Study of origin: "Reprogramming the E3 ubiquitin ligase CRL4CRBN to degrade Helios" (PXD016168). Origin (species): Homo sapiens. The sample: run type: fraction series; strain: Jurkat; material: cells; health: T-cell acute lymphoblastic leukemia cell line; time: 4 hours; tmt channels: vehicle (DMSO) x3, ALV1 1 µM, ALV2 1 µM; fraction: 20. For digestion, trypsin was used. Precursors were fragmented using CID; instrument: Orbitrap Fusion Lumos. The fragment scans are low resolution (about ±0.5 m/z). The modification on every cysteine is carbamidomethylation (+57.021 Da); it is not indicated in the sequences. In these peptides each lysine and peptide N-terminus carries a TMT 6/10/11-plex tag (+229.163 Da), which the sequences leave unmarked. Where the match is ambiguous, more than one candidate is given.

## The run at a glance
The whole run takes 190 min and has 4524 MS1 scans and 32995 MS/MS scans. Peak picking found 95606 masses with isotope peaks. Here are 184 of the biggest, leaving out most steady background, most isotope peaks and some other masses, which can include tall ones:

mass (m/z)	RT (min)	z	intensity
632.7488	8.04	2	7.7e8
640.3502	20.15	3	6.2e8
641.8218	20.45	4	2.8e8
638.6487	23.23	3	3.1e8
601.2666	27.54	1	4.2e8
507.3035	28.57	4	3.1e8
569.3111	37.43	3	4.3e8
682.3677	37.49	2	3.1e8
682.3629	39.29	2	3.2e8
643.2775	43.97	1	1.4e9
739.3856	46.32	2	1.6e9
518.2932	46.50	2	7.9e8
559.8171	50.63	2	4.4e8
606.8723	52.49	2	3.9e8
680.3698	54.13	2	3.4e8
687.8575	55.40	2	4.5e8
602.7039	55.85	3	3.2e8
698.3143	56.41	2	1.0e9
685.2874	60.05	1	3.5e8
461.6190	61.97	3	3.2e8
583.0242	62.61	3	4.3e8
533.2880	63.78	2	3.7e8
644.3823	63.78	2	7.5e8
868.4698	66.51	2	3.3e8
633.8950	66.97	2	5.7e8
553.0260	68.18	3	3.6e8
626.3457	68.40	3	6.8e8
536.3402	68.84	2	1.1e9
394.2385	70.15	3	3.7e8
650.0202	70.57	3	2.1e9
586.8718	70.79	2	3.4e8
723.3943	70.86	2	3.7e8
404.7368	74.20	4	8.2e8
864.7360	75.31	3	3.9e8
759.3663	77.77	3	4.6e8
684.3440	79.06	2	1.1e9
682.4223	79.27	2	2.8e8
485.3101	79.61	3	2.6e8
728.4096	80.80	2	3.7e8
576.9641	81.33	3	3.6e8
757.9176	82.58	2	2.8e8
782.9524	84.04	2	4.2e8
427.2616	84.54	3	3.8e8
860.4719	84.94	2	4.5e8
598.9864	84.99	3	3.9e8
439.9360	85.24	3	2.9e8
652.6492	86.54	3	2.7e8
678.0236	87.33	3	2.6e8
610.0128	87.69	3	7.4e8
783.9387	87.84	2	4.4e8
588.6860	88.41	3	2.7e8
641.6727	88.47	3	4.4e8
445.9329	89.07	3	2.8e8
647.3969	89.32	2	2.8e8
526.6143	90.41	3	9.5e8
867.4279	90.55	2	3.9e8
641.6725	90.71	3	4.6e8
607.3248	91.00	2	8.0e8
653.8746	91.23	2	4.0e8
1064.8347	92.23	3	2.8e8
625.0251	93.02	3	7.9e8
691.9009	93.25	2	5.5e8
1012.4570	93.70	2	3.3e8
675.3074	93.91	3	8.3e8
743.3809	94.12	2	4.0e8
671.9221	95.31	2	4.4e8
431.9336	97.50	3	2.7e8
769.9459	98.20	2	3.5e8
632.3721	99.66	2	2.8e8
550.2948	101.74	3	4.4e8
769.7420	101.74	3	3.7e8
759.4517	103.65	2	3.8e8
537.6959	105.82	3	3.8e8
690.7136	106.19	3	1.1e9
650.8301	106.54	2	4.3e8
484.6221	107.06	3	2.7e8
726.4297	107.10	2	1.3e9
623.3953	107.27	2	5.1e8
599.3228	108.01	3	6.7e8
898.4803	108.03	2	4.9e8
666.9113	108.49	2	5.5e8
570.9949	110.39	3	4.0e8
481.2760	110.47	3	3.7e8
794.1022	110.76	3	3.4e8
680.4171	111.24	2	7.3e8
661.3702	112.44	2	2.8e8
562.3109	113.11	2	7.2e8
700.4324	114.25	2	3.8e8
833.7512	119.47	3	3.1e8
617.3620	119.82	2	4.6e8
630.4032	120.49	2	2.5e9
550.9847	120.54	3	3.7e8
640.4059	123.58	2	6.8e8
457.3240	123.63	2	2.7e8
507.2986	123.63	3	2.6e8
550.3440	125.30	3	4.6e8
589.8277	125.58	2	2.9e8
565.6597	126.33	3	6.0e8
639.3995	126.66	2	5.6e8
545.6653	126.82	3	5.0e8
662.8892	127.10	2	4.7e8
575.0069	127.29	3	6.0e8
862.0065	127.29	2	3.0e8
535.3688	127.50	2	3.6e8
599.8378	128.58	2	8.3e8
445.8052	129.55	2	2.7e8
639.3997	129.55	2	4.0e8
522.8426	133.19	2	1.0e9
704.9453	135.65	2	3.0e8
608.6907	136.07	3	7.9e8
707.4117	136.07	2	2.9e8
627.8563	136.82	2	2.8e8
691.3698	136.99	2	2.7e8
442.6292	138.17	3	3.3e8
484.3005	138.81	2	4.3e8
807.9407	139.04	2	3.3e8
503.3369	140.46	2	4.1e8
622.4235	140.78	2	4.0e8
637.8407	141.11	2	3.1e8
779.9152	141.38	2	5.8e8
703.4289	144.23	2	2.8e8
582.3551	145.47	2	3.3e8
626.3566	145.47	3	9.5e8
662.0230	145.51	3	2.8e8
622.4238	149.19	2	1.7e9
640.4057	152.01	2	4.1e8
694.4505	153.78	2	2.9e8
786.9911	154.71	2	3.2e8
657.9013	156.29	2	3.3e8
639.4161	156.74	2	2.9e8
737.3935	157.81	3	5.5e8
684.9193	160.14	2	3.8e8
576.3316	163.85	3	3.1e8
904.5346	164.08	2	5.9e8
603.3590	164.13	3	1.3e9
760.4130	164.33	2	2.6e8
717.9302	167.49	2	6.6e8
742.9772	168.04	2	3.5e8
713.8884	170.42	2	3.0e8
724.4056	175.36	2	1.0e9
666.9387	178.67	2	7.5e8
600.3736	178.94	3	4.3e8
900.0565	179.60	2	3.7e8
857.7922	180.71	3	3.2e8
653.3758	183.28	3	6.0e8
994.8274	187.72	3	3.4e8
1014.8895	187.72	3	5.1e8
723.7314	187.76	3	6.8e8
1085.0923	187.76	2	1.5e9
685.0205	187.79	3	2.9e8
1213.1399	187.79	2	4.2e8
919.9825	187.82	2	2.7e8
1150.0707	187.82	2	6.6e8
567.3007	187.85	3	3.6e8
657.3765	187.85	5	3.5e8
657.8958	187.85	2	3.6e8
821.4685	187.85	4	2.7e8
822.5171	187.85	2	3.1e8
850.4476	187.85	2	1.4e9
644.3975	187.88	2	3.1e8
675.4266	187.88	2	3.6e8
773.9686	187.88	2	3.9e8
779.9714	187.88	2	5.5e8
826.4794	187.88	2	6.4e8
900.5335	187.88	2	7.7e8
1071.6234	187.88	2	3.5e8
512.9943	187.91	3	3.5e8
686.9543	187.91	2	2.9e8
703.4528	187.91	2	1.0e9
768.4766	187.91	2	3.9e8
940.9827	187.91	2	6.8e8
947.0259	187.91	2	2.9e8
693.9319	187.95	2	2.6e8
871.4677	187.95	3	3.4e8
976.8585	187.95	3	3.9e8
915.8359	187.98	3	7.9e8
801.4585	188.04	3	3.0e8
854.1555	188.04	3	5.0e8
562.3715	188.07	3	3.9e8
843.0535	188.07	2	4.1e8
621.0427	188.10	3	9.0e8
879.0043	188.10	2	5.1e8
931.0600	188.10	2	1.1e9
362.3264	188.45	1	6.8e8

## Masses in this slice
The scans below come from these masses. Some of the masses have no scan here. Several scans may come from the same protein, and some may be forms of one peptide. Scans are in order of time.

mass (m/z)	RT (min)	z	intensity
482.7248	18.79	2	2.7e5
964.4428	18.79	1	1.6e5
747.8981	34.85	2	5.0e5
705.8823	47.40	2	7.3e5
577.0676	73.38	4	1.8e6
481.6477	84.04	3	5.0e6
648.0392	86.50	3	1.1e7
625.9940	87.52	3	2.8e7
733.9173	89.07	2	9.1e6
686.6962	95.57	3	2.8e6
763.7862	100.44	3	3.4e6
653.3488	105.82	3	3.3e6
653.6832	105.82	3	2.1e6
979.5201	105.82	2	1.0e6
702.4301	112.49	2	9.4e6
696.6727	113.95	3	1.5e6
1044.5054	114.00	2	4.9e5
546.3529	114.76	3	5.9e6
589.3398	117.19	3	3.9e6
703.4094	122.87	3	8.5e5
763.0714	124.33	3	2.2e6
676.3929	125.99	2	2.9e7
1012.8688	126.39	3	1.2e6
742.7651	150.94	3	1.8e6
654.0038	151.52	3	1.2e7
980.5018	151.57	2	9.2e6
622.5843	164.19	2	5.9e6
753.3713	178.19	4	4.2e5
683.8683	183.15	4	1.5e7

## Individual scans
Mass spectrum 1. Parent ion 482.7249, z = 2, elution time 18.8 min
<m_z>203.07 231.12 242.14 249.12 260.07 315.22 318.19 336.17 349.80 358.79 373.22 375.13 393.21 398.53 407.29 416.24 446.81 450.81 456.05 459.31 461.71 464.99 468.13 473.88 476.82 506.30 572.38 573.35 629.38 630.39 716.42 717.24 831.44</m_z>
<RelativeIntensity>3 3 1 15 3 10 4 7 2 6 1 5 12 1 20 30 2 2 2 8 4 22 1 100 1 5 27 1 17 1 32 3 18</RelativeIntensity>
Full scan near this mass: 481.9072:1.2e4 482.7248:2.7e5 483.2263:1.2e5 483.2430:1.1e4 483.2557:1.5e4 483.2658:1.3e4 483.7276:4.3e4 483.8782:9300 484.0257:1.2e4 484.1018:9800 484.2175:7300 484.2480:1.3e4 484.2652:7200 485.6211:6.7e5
Ion assignments:
249.12	y2
336.17	y3
393.21	y4
506.30	y5
459.31	b2
572.38	b3
629.38	b4
716.42	b5
831.44	b6
231.12	y2-H2O
318.19	y3-H2O
375.13	y4-H2O
473.88	p-H2O(2+)
573.35	b3 M+1
630.39	b4 M+1
717.24	b5 M+1
ID: DNLGSDD [0.99]

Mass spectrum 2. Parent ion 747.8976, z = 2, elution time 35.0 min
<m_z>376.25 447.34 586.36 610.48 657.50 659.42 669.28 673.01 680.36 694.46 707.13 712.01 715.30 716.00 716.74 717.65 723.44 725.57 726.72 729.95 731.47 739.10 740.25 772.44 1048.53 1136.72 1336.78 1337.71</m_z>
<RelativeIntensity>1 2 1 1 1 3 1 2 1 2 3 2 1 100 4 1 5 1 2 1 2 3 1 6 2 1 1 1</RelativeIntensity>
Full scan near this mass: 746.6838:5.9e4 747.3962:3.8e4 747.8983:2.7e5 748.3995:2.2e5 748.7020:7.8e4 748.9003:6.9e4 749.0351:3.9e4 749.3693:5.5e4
Ion assignments:
447.34	y2
723.44	y4
586.36	b3
772.44	b5
1048.53	b7
739.10	p-H2O(2+)
ID: ENLADM(+15.99)EAK [0.90]

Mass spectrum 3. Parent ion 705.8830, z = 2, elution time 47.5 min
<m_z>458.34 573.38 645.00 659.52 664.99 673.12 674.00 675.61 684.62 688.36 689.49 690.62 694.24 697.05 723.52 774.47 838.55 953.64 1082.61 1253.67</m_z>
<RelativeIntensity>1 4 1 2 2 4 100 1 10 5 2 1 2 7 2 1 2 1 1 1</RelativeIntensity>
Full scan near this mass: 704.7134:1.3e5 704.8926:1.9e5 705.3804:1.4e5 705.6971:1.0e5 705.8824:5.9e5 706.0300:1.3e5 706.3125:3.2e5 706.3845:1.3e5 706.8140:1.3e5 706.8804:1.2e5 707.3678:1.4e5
Ion assignments:
723.52	y4
838.55	y5
458.34	b2
573.38	b3
688.36	b4
697.05	p-H2O(2+)
689.49	b4 M+1
ID: VEDDISM(+15.99)K [0.90]

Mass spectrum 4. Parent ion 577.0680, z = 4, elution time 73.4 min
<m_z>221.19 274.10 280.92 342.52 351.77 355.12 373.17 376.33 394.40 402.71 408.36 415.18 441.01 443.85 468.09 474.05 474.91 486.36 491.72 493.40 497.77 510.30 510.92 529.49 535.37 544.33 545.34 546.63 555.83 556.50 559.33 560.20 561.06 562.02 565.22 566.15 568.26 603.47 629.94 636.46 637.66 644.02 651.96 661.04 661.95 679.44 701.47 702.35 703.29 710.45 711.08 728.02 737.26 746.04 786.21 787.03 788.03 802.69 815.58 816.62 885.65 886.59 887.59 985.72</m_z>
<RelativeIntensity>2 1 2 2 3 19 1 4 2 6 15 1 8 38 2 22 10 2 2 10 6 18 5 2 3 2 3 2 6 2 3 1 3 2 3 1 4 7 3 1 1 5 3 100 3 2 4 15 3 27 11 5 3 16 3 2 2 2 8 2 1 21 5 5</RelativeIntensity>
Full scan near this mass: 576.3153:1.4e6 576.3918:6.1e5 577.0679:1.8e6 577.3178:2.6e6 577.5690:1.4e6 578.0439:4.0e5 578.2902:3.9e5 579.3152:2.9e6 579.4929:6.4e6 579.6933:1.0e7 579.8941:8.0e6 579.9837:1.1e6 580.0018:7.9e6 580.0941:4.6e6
Ion assignments:
376.33	y1
510.30	y8(2+)
603.47	y9(2+)
661.04	y10(2+)
710.45	y11(2+)
474.05	y11(3+)
746.04	y12(2+)
802.69	y13(2+)
702.35	b4
815.58	b5
408.36	b5(2+)
886.59	b6
443.85	b6(2+)
985.72	b7
493.40	b7(2+)
703.29	b4 M+1
887.59	b6 M+1
ID: QQTDIAVN(+0.98)WAGGLHHAK [0.98]

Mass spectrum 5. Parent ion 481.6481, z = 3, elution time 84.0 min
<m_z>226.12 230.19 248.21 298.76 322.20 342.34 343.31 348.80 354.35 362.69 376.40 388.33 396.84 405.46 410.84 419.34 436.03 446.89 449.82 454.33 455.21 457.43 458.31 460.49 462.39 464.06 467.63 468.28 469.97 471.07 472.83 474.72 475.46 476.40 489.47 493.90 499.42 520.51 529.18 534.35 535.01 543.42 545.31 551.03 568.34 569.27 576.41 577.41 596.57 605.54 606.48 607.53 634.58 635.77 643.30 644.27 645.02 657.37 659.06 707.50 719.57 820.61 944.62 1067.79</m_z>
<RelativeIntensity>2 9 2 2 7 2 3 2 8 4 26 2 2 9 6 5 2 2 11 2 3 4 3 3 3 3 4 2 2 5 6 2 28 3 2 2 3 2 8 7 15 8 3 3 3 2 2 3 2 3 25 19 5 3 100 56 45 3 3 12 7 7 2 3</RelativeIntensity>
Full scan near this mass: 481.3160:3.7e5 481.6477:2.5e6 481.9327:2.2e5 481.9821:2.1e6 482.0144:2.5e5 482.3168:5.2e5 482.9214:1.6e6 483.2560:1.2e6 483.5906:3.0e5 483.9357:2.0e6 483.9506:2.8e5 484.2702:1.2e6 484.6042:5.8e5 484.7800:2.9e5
Ion assignments:
376.40	y1
475.46	y2
606.48	y3
719.57	y4
944.62	y6
551.03	y7(2+)
343.31	b1
499.42	b2
596.57	b3
419.34	b5(2+)
1067.79	b7
457.43	y2-H2O
707.50	b4-NH3
476.40	y2 M+1
ID: IRPQLMVK [0.99]

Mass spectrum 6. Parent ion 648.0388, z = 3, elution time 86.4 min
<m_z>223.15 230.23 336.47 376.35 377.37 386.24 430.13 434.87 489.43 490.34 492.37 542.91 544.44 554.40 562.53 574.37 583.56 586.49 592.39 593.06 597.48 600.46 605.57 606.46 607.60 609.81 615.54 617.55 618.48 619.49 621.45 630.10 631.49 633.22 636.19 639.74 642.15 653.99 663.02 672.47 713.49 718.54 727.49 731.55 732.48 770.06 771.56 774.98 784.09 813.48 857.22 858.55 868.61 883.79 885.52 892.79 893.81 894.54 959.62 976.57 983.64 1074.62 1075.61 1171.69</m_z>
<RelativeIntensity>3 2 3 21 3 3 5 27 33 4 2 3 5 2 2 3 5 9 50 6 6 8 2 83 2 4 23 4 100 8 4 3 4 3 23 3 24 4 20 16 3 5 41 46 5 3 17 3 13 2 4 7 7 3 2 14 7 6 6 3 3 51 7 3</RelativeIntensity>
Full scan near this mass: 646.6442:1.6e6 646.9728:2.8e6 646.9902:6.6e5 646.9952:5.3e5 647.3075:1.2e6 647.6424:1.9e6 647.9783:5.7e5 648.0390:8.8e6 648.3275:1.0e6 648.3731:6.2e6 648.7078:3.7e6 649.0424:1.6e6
Ion assignments:
376.35	y1
489.43	y2
618.48	y3
731.55	y4
868.61	y5
434.87	y5(2+)
983.64	y6
492.37	y6(2+)
1171.69	y8
586.49	y8(2+)
636.19	y9(2+)
813.48	y12(2+)
544.44	b3
672.47	b4
771.56	b5
858.55	b6
959.62	b7
1074.62	b8
606.46	b9(2+)
663.02	b10(2+)
727.49	b11(2+)
784.09	b12(2+)
600.46	y3-H2O
642.15	p-H2O(3+)
377.37	y1 M+1
490.34	y2 M+1
619.49	y3 M+1
732.48	y4 M+1
1075.61	b8 M+1
ID: SLNQVSTDHIELK [0.99]

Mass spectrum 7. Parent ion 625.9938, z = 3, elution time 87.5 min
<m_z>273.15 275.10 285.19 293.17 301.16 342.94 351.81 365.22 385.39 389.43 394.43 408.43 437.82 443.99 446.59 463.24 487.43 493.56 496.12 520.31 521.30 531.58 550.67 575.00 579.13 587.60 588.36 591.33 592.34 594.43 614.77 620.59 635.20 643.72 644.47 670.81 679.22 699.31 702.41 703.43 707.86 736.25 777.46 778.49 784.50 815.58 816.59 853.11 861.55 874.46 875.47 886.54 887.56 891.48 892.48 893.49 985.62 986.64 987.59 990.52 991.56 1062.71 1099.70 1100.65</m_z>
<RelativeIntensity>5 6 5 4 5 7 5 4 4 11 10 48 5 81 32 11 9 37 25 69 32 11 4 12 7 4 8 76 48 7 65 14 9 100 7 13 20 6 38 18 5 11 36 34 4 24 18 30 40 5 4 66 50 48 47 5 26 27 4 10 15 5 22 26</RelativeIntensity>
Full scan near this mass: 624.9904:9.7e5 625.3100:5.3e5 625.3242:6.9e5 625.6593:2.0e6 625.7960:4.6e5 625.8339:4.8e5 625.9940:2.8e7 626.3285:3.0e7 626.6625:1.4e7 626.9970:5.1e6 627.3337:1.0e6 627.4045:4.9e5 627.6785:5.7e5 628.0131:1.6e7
Relative to scan 4, the neutral mass is about 429.28 Da lighter. Shared peaks include that scan's b4, b5, b6, b7 and b7(2+). Moved by the same mass, divided by the ion's charge: scan 4's y10(2+) to 446.59 (y8(2+) here), y11(2+) to 496.12 (y9(2+) here), y12(2+) to 531.58 (y10(2+) here).
Ion assignments:
293.17	y2
463.24	y4
520.31	y5
591.33	y6
777.46	y7
389.43	y7(2+)
891.48	y8
446.59	y8(2+)
990.52	y9
496.12	y9(2+)
531.58	y10(2+)
702.41	b4
815.58	b5
886.54	b6
985.62	b7
493.56	b7(2+)
1099.70	b8
643.72	b9(2+)
679.22	b10(2+)
736.25	b12(2+)
275.10	y2-H2O
874.46	y8-NH3
521.30	y5 M+1
703.43	b4 M+1
ID: QQTDIAVNWAGGLHH [0.99]

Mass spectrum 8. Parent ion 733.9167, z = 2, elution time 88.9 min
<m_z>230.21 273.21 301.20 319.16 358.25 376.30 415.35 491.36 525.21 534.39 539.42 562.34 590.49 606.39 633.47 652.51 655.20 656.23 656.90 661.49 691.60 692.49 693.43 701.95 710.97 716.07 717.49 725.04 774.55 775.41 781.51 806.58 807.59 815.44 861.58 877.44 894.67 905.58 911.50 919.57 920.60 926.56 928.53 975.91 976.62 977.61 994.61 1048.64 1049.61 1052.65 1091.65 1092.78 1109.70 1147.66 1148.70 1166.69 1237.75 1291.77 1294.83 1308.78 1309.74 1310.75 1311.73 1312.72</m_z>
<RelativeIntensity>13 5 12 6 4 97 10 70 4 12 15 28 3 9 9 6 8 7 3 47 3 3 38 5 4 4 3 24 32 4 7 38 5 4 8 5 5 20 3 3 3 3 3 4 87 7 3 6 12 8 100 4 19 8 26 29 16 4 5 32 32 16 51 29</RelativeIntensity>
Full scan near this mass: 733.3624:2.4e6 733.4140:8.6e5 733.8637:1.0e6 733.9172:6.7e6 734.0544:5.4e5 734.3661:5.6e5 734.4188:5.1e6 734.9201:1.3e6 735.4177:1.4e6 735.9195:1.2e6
Ion assignments:
376.30	y1
491.36	y2
606.39	y3
693.43	y4
806.58	y5
905.58	y6
1052.65	y7
1109.70	y8
1166.69	y9
301.20	b1
358.25	b2
415.35	b3
562.34	b4
661.49	b5
774.55	b6
861.58	b7
976.62	b8
1091.65	b9
1148.70	y9-H2O
273.21	a1
534.39	a4
633.47	a5
725.04	p-H2O(2+)
775.41	b6 M+1
807.59	y5 M+1
977.61	b8 M+1
1092.78	b9 M+1
ID: AGGFVISDDK [0.99]

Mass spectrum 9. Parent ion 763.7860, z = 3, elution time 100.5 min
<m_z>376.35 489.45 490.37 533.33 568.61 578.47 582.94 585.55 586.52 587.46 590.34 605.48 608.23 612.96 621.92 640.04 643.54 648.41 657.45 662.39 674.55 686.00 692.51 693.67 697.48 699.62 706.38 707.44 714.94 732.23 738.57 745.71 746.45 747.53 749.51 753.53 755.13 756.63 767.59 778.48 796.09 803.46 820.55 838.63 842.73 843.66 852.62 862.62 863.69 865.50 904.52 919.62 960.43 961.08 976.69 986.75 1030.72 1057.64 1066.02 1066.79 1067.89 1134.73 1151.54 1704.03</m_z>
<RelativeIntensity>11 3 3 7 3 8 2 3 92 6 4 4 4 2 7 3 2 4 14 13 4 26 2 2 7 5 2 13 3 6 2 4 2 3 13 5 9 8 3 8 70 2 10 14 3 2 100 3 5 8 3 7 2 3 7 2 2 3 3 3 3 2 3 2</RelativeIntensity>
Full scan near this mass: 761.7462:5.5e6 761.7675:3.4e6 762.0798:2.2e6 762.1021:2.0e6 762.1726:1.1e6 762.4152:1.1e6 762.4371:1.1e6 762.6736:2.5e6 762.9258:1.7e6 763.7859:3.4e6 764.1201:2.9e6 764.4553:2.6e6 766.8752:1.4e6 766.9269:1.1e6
Ion assignments:
376.35	y1
489.45	y2
586.52	y3
699.62	y4
756.63	y5
919.62	y6
976.69	y7
1134.73	y9
674.55	b2
842.73	b4
578.47	b7(2+)
621.92	b8(2+)
657.45	b9(2+)
686.00	b10(2+)
767.59	b11(2+)
796.09	b12(2+)
1704.03	b13
852.62	b13(2+)
738.57	y5-H2O
1030.72	y8-NH3
753.53	b3-H2O
612.96	b8-H2O(2+)
648.41	b9-H2O(2+)
587.46	y3 M+1
ID: SKPAPSESAGYGIPLK [0.99]

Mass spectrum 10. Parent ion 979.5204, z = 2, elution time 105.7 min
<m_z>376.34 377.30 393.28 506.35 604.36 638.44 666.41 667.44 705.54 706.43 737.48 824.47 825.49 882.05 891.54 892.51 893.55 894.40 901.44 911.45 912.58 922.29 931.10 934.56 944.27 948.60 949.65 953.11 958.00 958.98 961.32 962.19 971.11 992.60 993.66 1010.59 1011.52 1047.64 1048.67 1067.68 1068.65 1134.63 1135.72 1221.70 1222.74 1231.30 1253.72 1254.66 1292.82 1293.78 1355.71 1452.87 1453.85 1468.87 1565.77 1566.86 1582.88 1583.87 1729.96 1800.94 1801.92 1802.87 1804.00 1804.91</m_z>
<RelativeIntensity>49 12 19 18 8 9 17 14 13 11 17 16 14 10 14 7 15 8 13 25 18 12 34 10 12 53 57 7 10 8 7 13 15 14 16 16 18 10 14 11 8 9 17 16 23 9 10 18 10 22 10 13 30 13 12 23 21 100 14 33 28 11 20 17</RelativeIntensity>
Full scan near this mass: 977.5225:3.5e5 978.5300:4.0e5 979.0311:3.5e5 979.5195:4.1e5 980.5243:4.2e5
Ion assignments:
376.34	y1
604.36	y3
705.54	y4
891.54	y6
948.60	y7
1047.64	y8
1134.63	y9
1221.70	y10
1292.82	y11
1452.87	y12
1565.77	y13
393.28	b1
506.35	b2
666.41	b3
737.48	b4
824.47	b5
911.45	b6
1010.59	b7
1067.68	b8
1253.72	b10
1582.88	b13
893.55	b6-H2O
992.60	b7-H2O
638.44	a3
377.30	y1 M+1
892.51	y6 M+1
894.40	b6-H2O M+1
912.58	b6 M+1
1068.65	b8 M+1
ID: YLCASSVGGETLDK [0.99]

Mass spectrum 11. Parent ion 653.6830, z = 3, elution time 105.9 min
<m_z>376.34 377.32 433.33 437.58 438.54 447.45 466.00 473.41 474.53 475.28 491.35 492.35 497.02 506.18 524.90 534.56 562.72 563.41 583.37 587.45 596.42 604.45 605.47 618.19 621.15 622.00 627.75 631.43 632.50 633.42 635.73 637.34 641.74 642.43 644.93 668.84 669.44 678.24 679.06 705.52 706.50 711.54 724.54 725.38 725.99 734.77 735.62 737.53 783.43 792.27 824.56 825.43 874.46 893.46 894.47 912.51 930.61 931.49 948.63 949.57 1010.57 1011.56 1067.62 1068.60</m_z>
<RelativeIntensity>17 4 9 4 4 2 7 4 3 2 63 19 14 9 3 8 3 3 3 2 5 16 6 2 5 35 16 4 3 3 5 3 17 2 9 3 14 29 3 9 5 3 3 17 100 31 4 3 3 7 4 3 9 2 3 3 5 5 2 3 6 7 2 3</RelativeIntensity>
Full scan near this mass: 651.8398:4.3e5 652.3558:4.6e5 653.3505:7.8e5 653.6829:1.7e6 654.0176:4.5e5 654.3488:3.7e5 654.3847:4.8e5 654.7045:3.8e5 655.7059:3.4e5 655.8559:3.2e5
Ion assignments:
376.34	y1
491.35	y2
604.45	y3
705.52	y4
948.63	y7
737.53	b4
824.56	b5
1010.57	b7
1067.62	b8
627.75	b10(2+)
678.24	b11(2+)
734.77	b12(2+)
587.45	y3-NH3
874.46	y6-NH3
893.46	b6-H2O
497.02	b7-H2O(2+)
725.38	b12-H2O(2+)
506.18	b7(2+) or b2
377.32	y1 M+1
492.35	y2 M+1
605.47	y3 M+1
ID: YLCASSVGGETLDK with an M+1 precursor [0.99]

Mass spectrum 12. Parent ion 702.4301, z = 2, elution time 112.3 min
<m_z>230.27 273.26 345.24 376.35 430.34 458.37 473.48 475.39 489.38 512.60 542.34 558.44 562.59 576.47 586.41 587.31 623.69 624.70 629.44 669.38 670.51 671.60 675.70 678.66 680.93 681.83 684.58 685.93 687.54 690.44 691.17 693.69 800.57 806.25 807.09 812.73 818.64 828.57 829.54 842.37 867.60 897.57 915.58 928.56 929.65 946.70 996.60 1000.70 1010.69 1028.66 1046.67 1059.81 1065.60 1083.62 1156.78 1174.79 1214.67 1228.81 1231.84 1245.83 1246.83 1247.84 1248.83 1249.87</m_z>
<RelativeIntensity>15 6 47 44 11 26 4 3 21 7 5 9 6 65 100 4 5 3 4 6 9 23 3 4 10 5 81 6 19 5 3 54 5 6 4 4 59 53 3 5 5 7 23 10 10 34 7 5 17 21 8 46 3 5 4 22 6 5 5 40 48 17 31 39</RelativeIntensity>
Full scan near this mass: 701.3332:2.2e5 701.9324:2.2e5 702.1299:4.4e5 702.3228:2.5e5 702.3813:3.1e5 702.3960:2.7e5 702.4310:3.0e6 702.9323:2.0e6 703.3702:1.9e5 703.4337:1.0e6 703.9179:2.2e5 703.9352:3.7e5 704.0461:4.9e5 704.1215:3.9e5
Ion assignments:
376.35	y1
489.38	y2
576.47	y3
818.64	y5
946.70	y6
1059.81	y7
345.24	b1
458.37	b2
586.41	b3
828.57	b5
915.58	b6
1028.66	b7
687.54	y4-H2O
928.56	y6-H2O
897.57	b6-H2O
1010.69	b7-H2O
430.34	a2
558.44	a3
1000.70	a7
693.69	p-H2O(2+)
587.31	b3 M+1
829.54	b5 M+1
ID: DLQIESLK [0.99]

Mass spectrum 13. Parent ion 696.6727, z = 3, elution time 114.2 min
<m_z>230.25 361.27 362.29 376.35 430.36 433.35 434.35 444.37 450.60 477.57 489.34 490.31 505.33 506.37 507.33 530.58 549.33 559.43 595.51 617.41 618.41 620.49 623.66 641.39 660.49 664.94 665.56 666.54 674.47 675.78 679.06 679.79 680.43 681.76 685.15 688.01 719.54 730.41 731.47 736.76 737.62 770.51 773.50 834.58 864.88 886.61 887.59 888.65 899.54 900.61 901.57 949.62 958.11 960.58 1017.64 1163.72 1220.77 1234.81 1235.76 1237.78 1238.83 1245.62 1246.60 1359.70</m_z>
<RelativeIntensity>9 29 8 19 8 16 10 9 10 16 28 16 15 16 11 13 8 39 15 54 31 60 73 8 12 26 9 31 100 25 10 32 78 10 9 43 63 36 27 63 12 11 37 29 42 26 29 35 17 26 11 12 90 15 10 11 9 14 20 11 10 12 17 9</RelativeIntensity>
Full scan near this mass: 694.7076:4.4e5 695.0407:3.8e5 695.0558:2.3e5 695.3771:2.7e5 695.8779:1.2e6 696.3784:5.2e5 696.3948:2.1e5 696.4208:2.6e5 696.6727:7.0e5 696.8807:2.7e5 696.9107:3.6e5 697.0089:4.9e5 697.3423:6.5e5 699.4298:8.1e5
Ion assignments:
361.27	y2
489.34	y3
617.41	y4
730.41	y5
900.61	y7
595.51	y9(2+)
641.39	b4
770.51	b5
899.54	b6
530.58	b7(2+)
1245.62	b9
623.66	b9(2+)
679.79	b10(2+)
736.76	b11(2+)
864.88	b13(2+)
506.37	y8-H2O(2+)
362.29	y2 M+1
ID: GPEQEECEGLLQQWR [0.99]

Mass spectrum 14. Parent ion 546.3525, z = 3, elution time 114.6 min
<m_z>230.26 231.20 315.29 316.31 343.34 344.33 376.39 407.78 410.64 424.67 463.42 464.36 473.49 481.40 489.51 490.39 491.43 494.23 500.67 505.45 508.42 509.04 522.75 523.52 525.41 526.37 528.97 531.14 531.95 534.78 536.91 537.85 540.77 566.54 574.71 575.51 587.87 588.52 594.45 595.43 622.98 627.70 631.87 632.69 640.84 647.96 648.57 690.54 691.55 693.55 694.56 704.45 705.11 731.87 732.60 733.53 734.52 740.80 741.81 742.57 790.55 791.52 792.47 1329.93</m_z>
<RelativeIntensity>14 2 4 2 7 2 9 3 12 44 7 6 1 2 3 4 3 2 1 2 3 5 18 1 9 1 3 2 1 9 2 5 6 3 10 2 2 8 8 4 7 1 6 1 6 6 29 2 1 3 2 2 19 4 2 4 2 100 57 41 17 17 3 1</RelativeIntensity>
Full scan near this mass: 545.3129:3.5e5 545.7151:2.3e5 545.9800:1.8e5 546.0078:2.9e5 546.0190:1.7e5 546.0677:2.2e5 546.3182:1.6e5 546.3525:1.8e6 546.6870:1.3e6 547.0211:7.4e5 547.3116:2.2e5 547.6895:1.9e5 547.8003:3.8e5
Ion assignments:
376.39	y1
463.42	y2
594.45	y3
693.55	y4
790.55	y5
574.71	y6(2+)
647.96	y7(2+)
343.34	b1
490.39	b2
424.67	b3(2+)
522.75	b5(2+)
315.29	a1
ID: IFKPVMSK [0.99]

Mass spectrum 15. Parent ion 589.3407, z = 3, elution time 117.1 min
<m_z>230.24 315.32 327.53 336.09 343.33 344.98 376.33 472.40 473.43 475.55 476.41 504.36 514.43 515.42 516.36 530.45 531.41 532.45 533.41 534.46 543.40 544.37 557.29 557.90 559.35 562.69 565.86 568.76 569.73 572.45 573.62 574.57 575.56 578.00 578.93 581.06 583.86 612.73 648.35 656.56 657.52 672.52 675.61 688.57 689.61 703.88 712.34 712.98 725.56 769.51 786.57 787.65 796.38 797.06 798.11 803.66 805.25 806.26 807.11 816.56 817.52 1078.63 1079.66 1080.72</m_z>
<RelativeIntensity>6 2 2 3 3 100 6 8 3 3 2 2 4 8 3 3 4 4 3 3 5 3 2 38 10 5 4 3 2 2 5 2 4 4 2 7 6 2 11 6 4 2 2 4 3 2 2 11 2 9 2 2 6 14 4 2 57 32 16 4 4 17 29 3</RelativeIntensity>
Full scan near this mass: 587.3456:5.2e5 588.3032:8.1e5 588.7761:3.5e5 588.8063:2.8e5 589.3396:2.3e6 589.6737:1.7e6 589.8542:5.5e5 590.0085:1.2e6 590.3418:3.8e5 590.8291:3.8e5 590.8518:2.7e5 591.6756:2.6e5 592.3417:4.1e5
Ion assignments:
532.45	y2
688.57	y4
344.98	y4(2+)
803.66	y5
648.35	y9(2+)
343.33	b1
472.40	b2
543.40	b3
656.56	b4
816.56	b5
1078.63	b7
514.43	y2-H2O
559.35	b8-H2O(2+)
515.42	a3 or y2-NH3
ID: LEALCFDGVKR [0.99]

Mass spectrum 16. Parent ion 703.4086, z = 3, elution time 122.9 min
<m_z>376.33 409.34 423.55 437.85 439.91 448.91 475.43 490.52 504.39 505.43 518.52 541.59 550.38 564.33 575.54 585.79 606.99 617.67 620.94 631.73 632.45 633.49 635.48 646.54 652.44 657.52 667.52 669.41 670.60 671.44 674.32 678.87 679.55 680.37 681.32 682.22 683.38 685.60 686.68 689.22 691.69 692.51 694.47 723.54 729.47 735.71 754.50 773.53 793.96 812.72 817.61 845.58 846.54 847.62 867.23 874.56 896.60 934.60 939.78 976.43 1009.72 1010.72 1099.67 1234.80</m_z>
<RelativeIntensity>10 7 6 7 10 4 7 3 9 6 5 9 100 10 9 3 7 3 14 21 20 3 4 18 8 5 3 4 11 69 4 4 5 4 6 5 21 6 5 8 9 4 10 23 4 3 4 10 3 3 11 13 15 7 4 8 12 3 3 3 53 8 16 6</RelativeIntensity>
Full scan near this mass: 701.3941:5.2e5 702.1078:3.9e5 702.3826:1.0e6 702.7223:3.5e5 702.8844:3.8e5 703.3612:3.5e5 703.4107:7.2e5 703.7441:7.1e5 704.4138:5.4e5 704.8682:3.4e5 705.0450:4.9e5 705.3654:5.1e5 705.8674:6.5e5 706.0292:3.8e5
Ion assignments:
376.33	y1
504.39	y2
817.61	y5
409.34	y5(2+)
874.56	y6
437.85	y6(2+)
1099.67	y8
550.38	y8(2+)
606.99	y9(2+)
635.48	y10(2+)
896.60	b7
1009.72	b8
1234.80	b10
646.54	b11(2+)
541.59	y8-H2O(2+)
729.47	b13-H2O(2+)
793.96	b14-H2O(2+)
1010.72	b8 M+1
ID: PLLGQTGLPQGPSEQK [0.99]

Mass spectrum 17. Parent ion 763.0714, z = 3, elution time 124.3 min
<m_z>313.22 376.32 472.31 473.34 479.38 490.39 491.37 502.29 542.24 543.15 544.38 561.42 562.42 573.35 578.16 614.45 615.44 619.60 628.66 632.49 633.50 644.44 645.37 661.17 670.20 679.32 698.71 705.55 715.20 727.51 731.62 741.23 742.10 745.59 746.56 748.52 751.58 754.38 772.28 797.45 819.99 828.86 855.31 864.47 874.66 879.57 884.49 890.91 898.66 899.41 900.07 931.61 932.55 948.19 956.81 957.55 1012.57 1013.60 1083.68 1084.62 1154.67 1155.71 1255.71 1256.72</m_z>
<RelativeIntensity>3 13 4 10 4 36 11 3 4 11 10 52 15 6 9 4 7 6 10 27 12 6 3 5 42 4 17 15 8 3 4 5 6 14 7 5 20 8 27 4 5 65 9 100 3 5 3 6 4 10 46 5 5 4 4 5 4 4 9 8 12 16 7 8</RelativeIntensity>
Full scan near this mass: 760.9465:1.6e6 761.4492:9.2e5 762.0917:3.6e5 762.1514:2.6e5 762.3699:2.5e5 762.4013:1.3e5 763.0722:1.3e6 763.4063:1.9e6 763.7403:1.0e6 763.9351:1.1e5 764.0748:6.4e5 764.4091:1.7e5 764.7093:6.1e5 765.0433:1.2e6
Ion assignments:
376.32	y1
490.39	y2
561.42	y3
632.49	y4
745.59	y5
874.66	y6
931.61	y7
797.45	b5
884.49	b6
1012.57	b7
1083.68	b8
1154.67	b9
578.16	b9(2+)
1255.71	b10
628.66	b10(2+)
772.28	b13(2+)
828.86	b14(2+)
899.41	b16(2+)
473.34	y2-NH3
614.45	y4-H2O
615.44	y4-NH3
727.51	y5-H2O
670.20	b11-H2O(2+)
698.71	b12-H2O(2+)
491.37	y2 M+1
562.42	y3 M+1
633.50	y4 M+1
746.56	y5 M+1
ID: AAYDFSQAATTGELAANK [0.99]

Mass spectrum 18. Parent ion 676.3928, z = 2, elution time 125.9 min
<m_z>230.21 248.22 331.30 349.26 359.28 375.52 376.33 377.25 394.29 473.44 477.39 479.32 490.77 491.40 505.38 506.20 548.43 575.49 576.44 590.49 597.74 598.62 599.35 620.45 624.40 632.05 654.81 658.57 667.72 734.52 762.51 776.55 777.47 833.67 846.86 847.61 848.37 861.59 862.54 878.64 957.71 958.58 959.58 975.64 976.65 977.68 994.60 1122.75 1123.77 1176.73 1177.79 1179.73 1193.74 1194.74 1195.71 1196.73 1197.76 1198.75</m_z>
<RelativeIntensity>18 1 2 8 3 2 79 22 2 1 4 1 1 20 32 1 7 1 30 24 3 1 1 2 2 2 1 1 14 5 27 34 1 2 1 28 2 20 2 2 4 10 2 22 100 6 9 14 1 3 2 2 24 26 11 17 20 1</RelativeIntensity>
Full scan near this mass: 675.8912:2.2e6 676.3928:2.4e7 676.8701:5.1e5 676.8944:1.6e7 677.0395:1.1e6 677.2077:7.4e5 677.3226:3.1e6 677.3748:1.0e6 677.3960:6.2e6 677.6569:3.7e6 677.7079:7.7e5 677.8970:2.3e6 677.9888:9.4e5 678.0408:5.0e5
Ion assignments:
376.33	y1
491.40	y2
590.49	y3
776.55	y4
847.61	y5
975.64	y6
505.38	b2
576.44	b3
762.51	b4
861.59	b5
976.65	b6
359.28	y1-NH3
957.71	y6-H2O
349.26	a1
477.39	a2
548.43	a3
734.52	a4
958.58	b6-H2O or y6-NH3
667.72	p-H2O(2+)
506.20	b2 M+1
777.47	y4 M+1
862.54	b5 M+1
977.68	b6 M+1
ID: FQAWVDK [0.99]

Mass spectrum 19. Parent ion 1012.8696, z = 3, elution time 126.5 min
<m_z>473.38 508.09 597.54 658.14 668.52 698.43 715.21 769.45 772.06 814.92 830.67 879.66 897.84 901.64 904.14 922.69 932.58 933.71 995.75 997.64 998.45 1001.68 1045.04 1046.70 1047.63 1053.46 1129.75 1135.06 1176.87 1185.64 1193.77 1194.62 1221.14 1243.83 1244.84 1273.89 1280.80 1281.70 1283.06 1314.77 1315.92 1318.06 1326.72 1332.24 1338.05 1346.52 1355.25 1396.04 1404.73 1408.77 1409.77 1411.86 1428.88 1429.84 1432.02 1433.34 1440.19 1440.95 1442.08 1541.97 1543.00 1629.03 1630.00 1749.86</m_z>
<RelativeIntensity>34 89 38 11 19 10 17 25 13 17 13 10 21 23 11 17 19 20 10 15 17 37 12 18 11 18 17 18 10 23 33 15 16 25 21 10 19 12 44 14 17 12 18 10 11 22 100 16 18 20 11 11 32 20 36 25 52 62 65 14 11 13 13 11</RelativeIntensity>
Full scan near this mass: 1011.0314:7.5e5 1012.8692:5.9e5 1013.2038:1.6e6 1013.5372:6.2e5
Ion assignments:
473.38	y2
830.67	y5
901.64	y6
508.09	y7(2+)
1129.75	y8
1243.83	y9
1314.77	y10
658.14	y10(2+)
1428.88	y11
715.21	y11(2+)
1541.97	y12
1629.03	y13
922.69	y15(2+)
1053.46	y17(2+)
1135.06	y18(2+)
597.54	b4
668.52	b5
769.45	b6
932.58	b7
1046.70	b8
1193.77	b9
1280.80	b10
1408.77	b11
1283.06	b22(2+)
1411.86	y11-NH3
1273.89	b22-H2O(2+)
897.84	b15(2+) or y23-H2O(3+)
1047.63	b8 M+1
1194.62	b9 M+1
1244.84	y9 M+1
1281.70	b10 M+1
1409.77	b11 M+1
1429.84	y11 M+1
1543.00	y12 M+1
1630.00	y13 M+1
ID: VGPNATYNFSQSLNANDLANSRPK [0.99]

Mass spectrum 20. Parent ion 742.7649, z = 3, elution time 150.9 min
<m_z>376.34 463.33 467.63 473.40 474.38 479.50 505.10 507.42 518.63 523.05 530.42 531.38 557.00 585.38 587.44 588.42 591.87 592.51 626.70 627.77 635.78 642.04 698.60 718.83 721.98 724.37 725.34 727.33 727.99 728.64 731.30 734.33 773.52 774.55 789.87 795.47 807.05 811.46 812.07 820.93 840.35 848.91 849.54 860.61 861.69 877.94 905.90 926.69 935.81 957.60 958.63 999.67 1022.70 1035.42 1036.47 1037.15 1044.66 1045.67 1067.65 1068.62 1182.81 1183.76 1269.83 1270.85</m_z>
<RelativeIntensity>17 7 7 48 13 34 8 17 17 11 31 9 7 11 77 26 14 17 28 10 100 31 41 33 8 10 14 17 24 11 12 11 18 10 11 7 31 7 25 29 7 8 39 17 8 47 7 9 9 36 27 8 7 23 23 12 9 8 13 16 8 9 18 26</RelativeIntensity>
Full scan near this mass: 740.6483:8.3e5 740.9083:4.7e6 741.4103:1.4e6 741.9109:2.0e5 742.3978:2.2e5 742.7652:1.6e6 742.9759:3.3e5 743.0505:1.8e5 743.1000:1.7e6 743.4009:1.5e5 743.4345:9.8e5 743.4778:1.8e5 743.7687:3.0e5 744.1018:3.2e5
Ion assignments:
376.34	y1
473.40	y2
530.42	y3
587.44	y4
773.52	y5
860.61	y6
957.60	y7
479.50	y7(2+)
1044.66	y8
523.05	y8(2+)
518.63	b7(2+)
1182.81	b8
591.87	b8(2+)
1269.83	b9
635.78	b9(2+)
727.33	b11(2+)
848.91	b13(2+)
877.94	b14(2+)
811.46	b12-H2O(2+)
474.38	y2 M+1
531.38	y3 M+1
588.42	y4 M+1
774.55	y5 M+1
861.69	y6 M+1
958.63	y7 M+1
1045.67	y8 M+1
ID: LRPQPLTFSPSWGGPK [0.99]

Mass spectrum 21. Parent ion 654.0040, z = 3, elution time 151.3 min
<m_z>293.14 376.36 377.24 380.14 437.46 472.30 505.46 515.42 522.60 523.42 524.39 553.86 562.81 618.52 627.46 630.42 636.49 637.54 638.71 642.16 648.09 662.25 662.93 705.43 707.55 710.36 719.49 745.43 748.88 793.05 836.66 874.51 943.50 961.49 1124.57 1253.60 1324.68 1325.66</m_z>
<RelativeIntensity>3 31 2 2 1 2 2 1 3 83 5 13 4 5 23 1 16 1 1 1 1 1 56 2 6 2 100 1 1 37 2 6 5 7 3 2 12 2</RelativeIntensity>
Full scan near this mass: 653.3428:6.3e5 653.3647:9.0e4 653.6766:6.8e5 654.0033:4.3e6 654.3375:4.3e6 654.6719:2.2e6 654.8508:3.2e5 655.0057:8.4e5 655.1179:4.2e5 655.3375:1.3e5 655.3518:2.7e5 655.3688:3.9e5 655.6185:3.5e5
Ion assignments:
376.36	y1
523.42	y2
636.49	y3
707.55	y4
515.42	b3
630.42	b4
745.43	b5
874.51	b6
961.49	b7
1124.57	b8
562.81	b8(2+)
1253.60	b9
627.46	b9(2+)
1324.68	b10
662.93	b10(2+)
719.49	b11(2+)
793.05	b12(2+)
505.46	y2-H2O
943.50	b7-H2O
553.86	b8-H2O(2+)
377.24	y1 M+1
524.39	y2 M+1
637.54	y3 M+1
1325.66	b10 M+1
ID: DGIDDESYEAIFK [0.99]

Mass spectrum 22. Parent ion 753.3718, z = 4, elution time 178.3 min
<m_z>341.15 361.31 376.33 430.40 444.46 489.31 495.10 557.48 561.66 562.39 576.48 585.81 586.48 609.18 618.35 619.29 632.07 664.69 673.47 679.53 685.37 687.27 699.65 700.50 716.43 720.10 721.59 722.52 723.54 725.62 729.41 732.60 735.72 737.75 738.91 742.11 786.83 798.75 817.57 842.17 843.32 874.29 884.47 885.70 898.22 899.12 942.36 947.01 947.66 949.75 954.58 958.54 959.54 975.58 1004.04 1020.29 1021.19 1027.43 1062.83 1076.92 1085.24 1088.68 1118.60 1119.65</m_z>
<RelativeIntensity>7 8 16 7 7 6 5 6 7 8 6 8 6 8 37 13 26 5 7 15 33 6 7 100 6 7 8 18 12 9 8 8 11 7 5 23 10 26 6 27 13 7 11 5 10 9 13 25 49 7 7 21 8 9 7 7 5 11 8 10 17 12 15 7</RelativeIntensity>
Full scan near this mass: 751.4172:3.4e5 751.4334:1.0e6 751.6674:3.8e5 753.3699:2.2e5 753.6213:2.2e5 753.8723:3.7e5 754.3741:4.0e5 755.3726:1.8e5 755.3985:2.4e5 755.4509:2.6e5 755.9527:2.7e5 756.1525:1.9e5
Ion assignments:
376.33	y1
562.39	y2
722.52	y3
609.18	y7(2+)
673.47	y8(2+)
742.11	y9(2+)
842.17	y11(2+)
947.01	y13(2+)
632.07	y13(3+)
1027.43	y14(2+)
685.37	y14(3+)
884.47	y19(3+)
361.31	b1
618.35	b3
958.54	b6
1118.60	b7
898.22	b13(2+)
1020.29	b15(2+)
1076.92	b16(2+)
798.75	y10(2+) or y17(3+)
619.29	b3 M+1
959.54	b6 M+1
1119.65	b7 M+1
ID: MPCPQDCPISLHELMIHCWK [0.99]

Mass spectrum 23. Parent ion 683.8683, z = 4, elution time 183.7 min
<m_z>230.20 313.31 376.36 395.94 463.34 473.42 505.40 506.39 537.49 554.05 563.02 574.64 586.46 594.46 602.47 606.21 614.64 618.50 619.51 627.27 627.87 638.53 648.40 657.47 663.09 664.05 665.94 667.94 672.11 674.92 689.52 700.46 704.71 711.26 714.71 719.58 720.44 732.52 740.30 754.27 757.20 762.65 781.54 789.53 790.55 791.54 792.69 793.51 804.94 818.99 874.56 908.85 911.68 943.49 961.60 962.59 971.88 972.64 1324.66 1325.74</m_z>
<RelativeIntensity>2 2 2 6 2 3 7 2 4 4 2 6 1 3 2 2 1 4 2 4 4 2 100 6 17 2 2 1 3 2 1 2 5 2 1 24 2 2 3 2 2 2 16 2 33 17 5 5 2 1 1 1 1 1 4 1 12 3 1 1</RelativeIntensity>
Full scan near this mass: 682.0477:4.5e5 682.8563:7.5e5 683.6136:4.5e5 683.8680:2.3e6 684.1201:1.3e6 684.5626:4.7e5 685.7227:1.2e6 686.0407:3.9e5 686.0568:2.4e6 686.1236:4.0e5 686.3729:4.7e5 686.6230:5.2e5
Ion assignments:
594.46	y3
790.55	y5
395.94	y5(2+)
574.64	y6(2+)
648.40	y7(2+)
704.71	y8(2+)
740.30	y9(2+)
961.60	b7
627.27	b9(2+)
1324.66	b10
663.09	b10(2+)
719.58	b11(2+)
971.88	b13(2+)
618.50	b9-H2O(2+)
791.54	y5 M+1
962.59	b7 M+1
1325.74	b10 M+1
ID: DGIDDESYEAIFKPVMSK with an M+1 precursor [0.99]

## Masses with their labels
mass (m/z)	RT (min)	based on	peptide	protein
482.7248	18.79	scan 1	DNLGSDD	NIPBL
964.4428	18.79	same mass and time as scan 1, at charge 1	DNLGSDD	NIPBL
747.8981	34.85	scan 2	ENLADM(+15.99)EAK	CLIP1
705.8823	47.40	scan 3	VEDDISM(+15.99)K	TASOR2
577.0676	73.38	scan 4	QQTDIAVN(+0.98)WAGGLHHAK	HDAC1
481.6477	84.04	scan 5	IRPQLMVK	NIPBL
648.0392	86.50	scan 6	SLNQVSTDHIELK	NIPBL
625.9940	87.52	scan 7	QQTDIAVNWAGGLHH	HDAC1
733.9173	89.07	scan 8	AGGFVISDDK	TASOR2
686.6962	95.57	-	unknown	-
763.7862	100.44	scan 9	SKPAPSESAGYGIPLK	REEP3
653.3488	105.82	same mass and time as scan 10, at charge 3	YLCASSVGGETLDK	TASOR2
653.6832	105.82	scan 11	YLCASSVGGETLDK with an M+1 precursor	TASOR2
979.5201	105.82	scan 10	YLCASSVGGETLDK	TASOR2
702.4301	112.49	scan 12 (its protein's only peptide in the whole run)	DLQIESLK	HIP1R (rests on one peptide)
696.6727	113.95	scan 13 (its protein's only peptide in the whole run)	GPEQEECEGLLQQWR	ANGEL1 (rests on one peptide)
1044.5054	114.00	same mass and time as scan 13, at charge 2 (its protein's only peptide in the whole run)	GPEQEECEGLLQQWR	ANGEL1 (rests on one peptide)
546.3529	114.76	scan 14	IFKPVMSK	HDAC1
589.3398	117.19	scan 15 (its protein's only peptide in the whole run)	LEALCFDGVKR	EIF1AY (rests on one peptide)
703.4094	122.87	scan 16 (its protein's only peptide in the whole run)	PLLGQTGLPQGPSEQK	CELSR2 (rests on one peptide)
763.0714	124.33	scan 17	AAYDFSQAATTGELAANK	MAGED1
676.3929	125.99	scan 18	FQAWVDK	SIN3A
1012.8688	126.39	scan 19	VGPNATYNFSQSLNANDLANSRPK	MAGED1
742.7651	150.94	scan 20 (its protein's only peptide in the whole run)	LRPQPLTFSPSWGGPK	TCF19 (rests on one peptide)
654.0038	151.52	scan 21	DGIDDESYEAIFK	HDAC1
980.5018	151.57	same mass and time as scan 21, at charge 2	DGIDDESYEAIFK	HDAC1
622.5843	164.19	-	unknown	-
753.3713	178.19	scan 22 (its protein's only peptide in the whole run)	MPCPQDCPISLHELMIHCWK	FYN (rests on one peptide)
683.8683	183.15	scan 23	DGIDDESYEAIFKPVMSK with an M+1 precursor	HDAC1

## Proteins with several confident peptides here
- Scans 1, 5 and 6: 3 peptides of Nipped-B-like protein (NIPBL, Q6KC79). These scans cover residues 68-87 and 2015-2022 of its 2804 residues.
- Scans 3, 8, 10 and 11: 3 peptides of Protein TASOR 2 (TASOR2, Q5VWN6). These scans cover residues 169-176, 1123-1136 and 2279-2288 of its 2430 residues.
- Scans 4, 7, 14, 21 and 23: 5 peptides of Histone deacetylase 1 (HDAC1, Q13547). These scans cover residues 127-143 and 230-247 of its 482 residues.
- Scans 17 and 19: 2 peptides of Melanoma-associated antigen D1 (MAGED1, Q9Y5V3). These scans cover residues 124-141 and 155-178 of its 778 residues.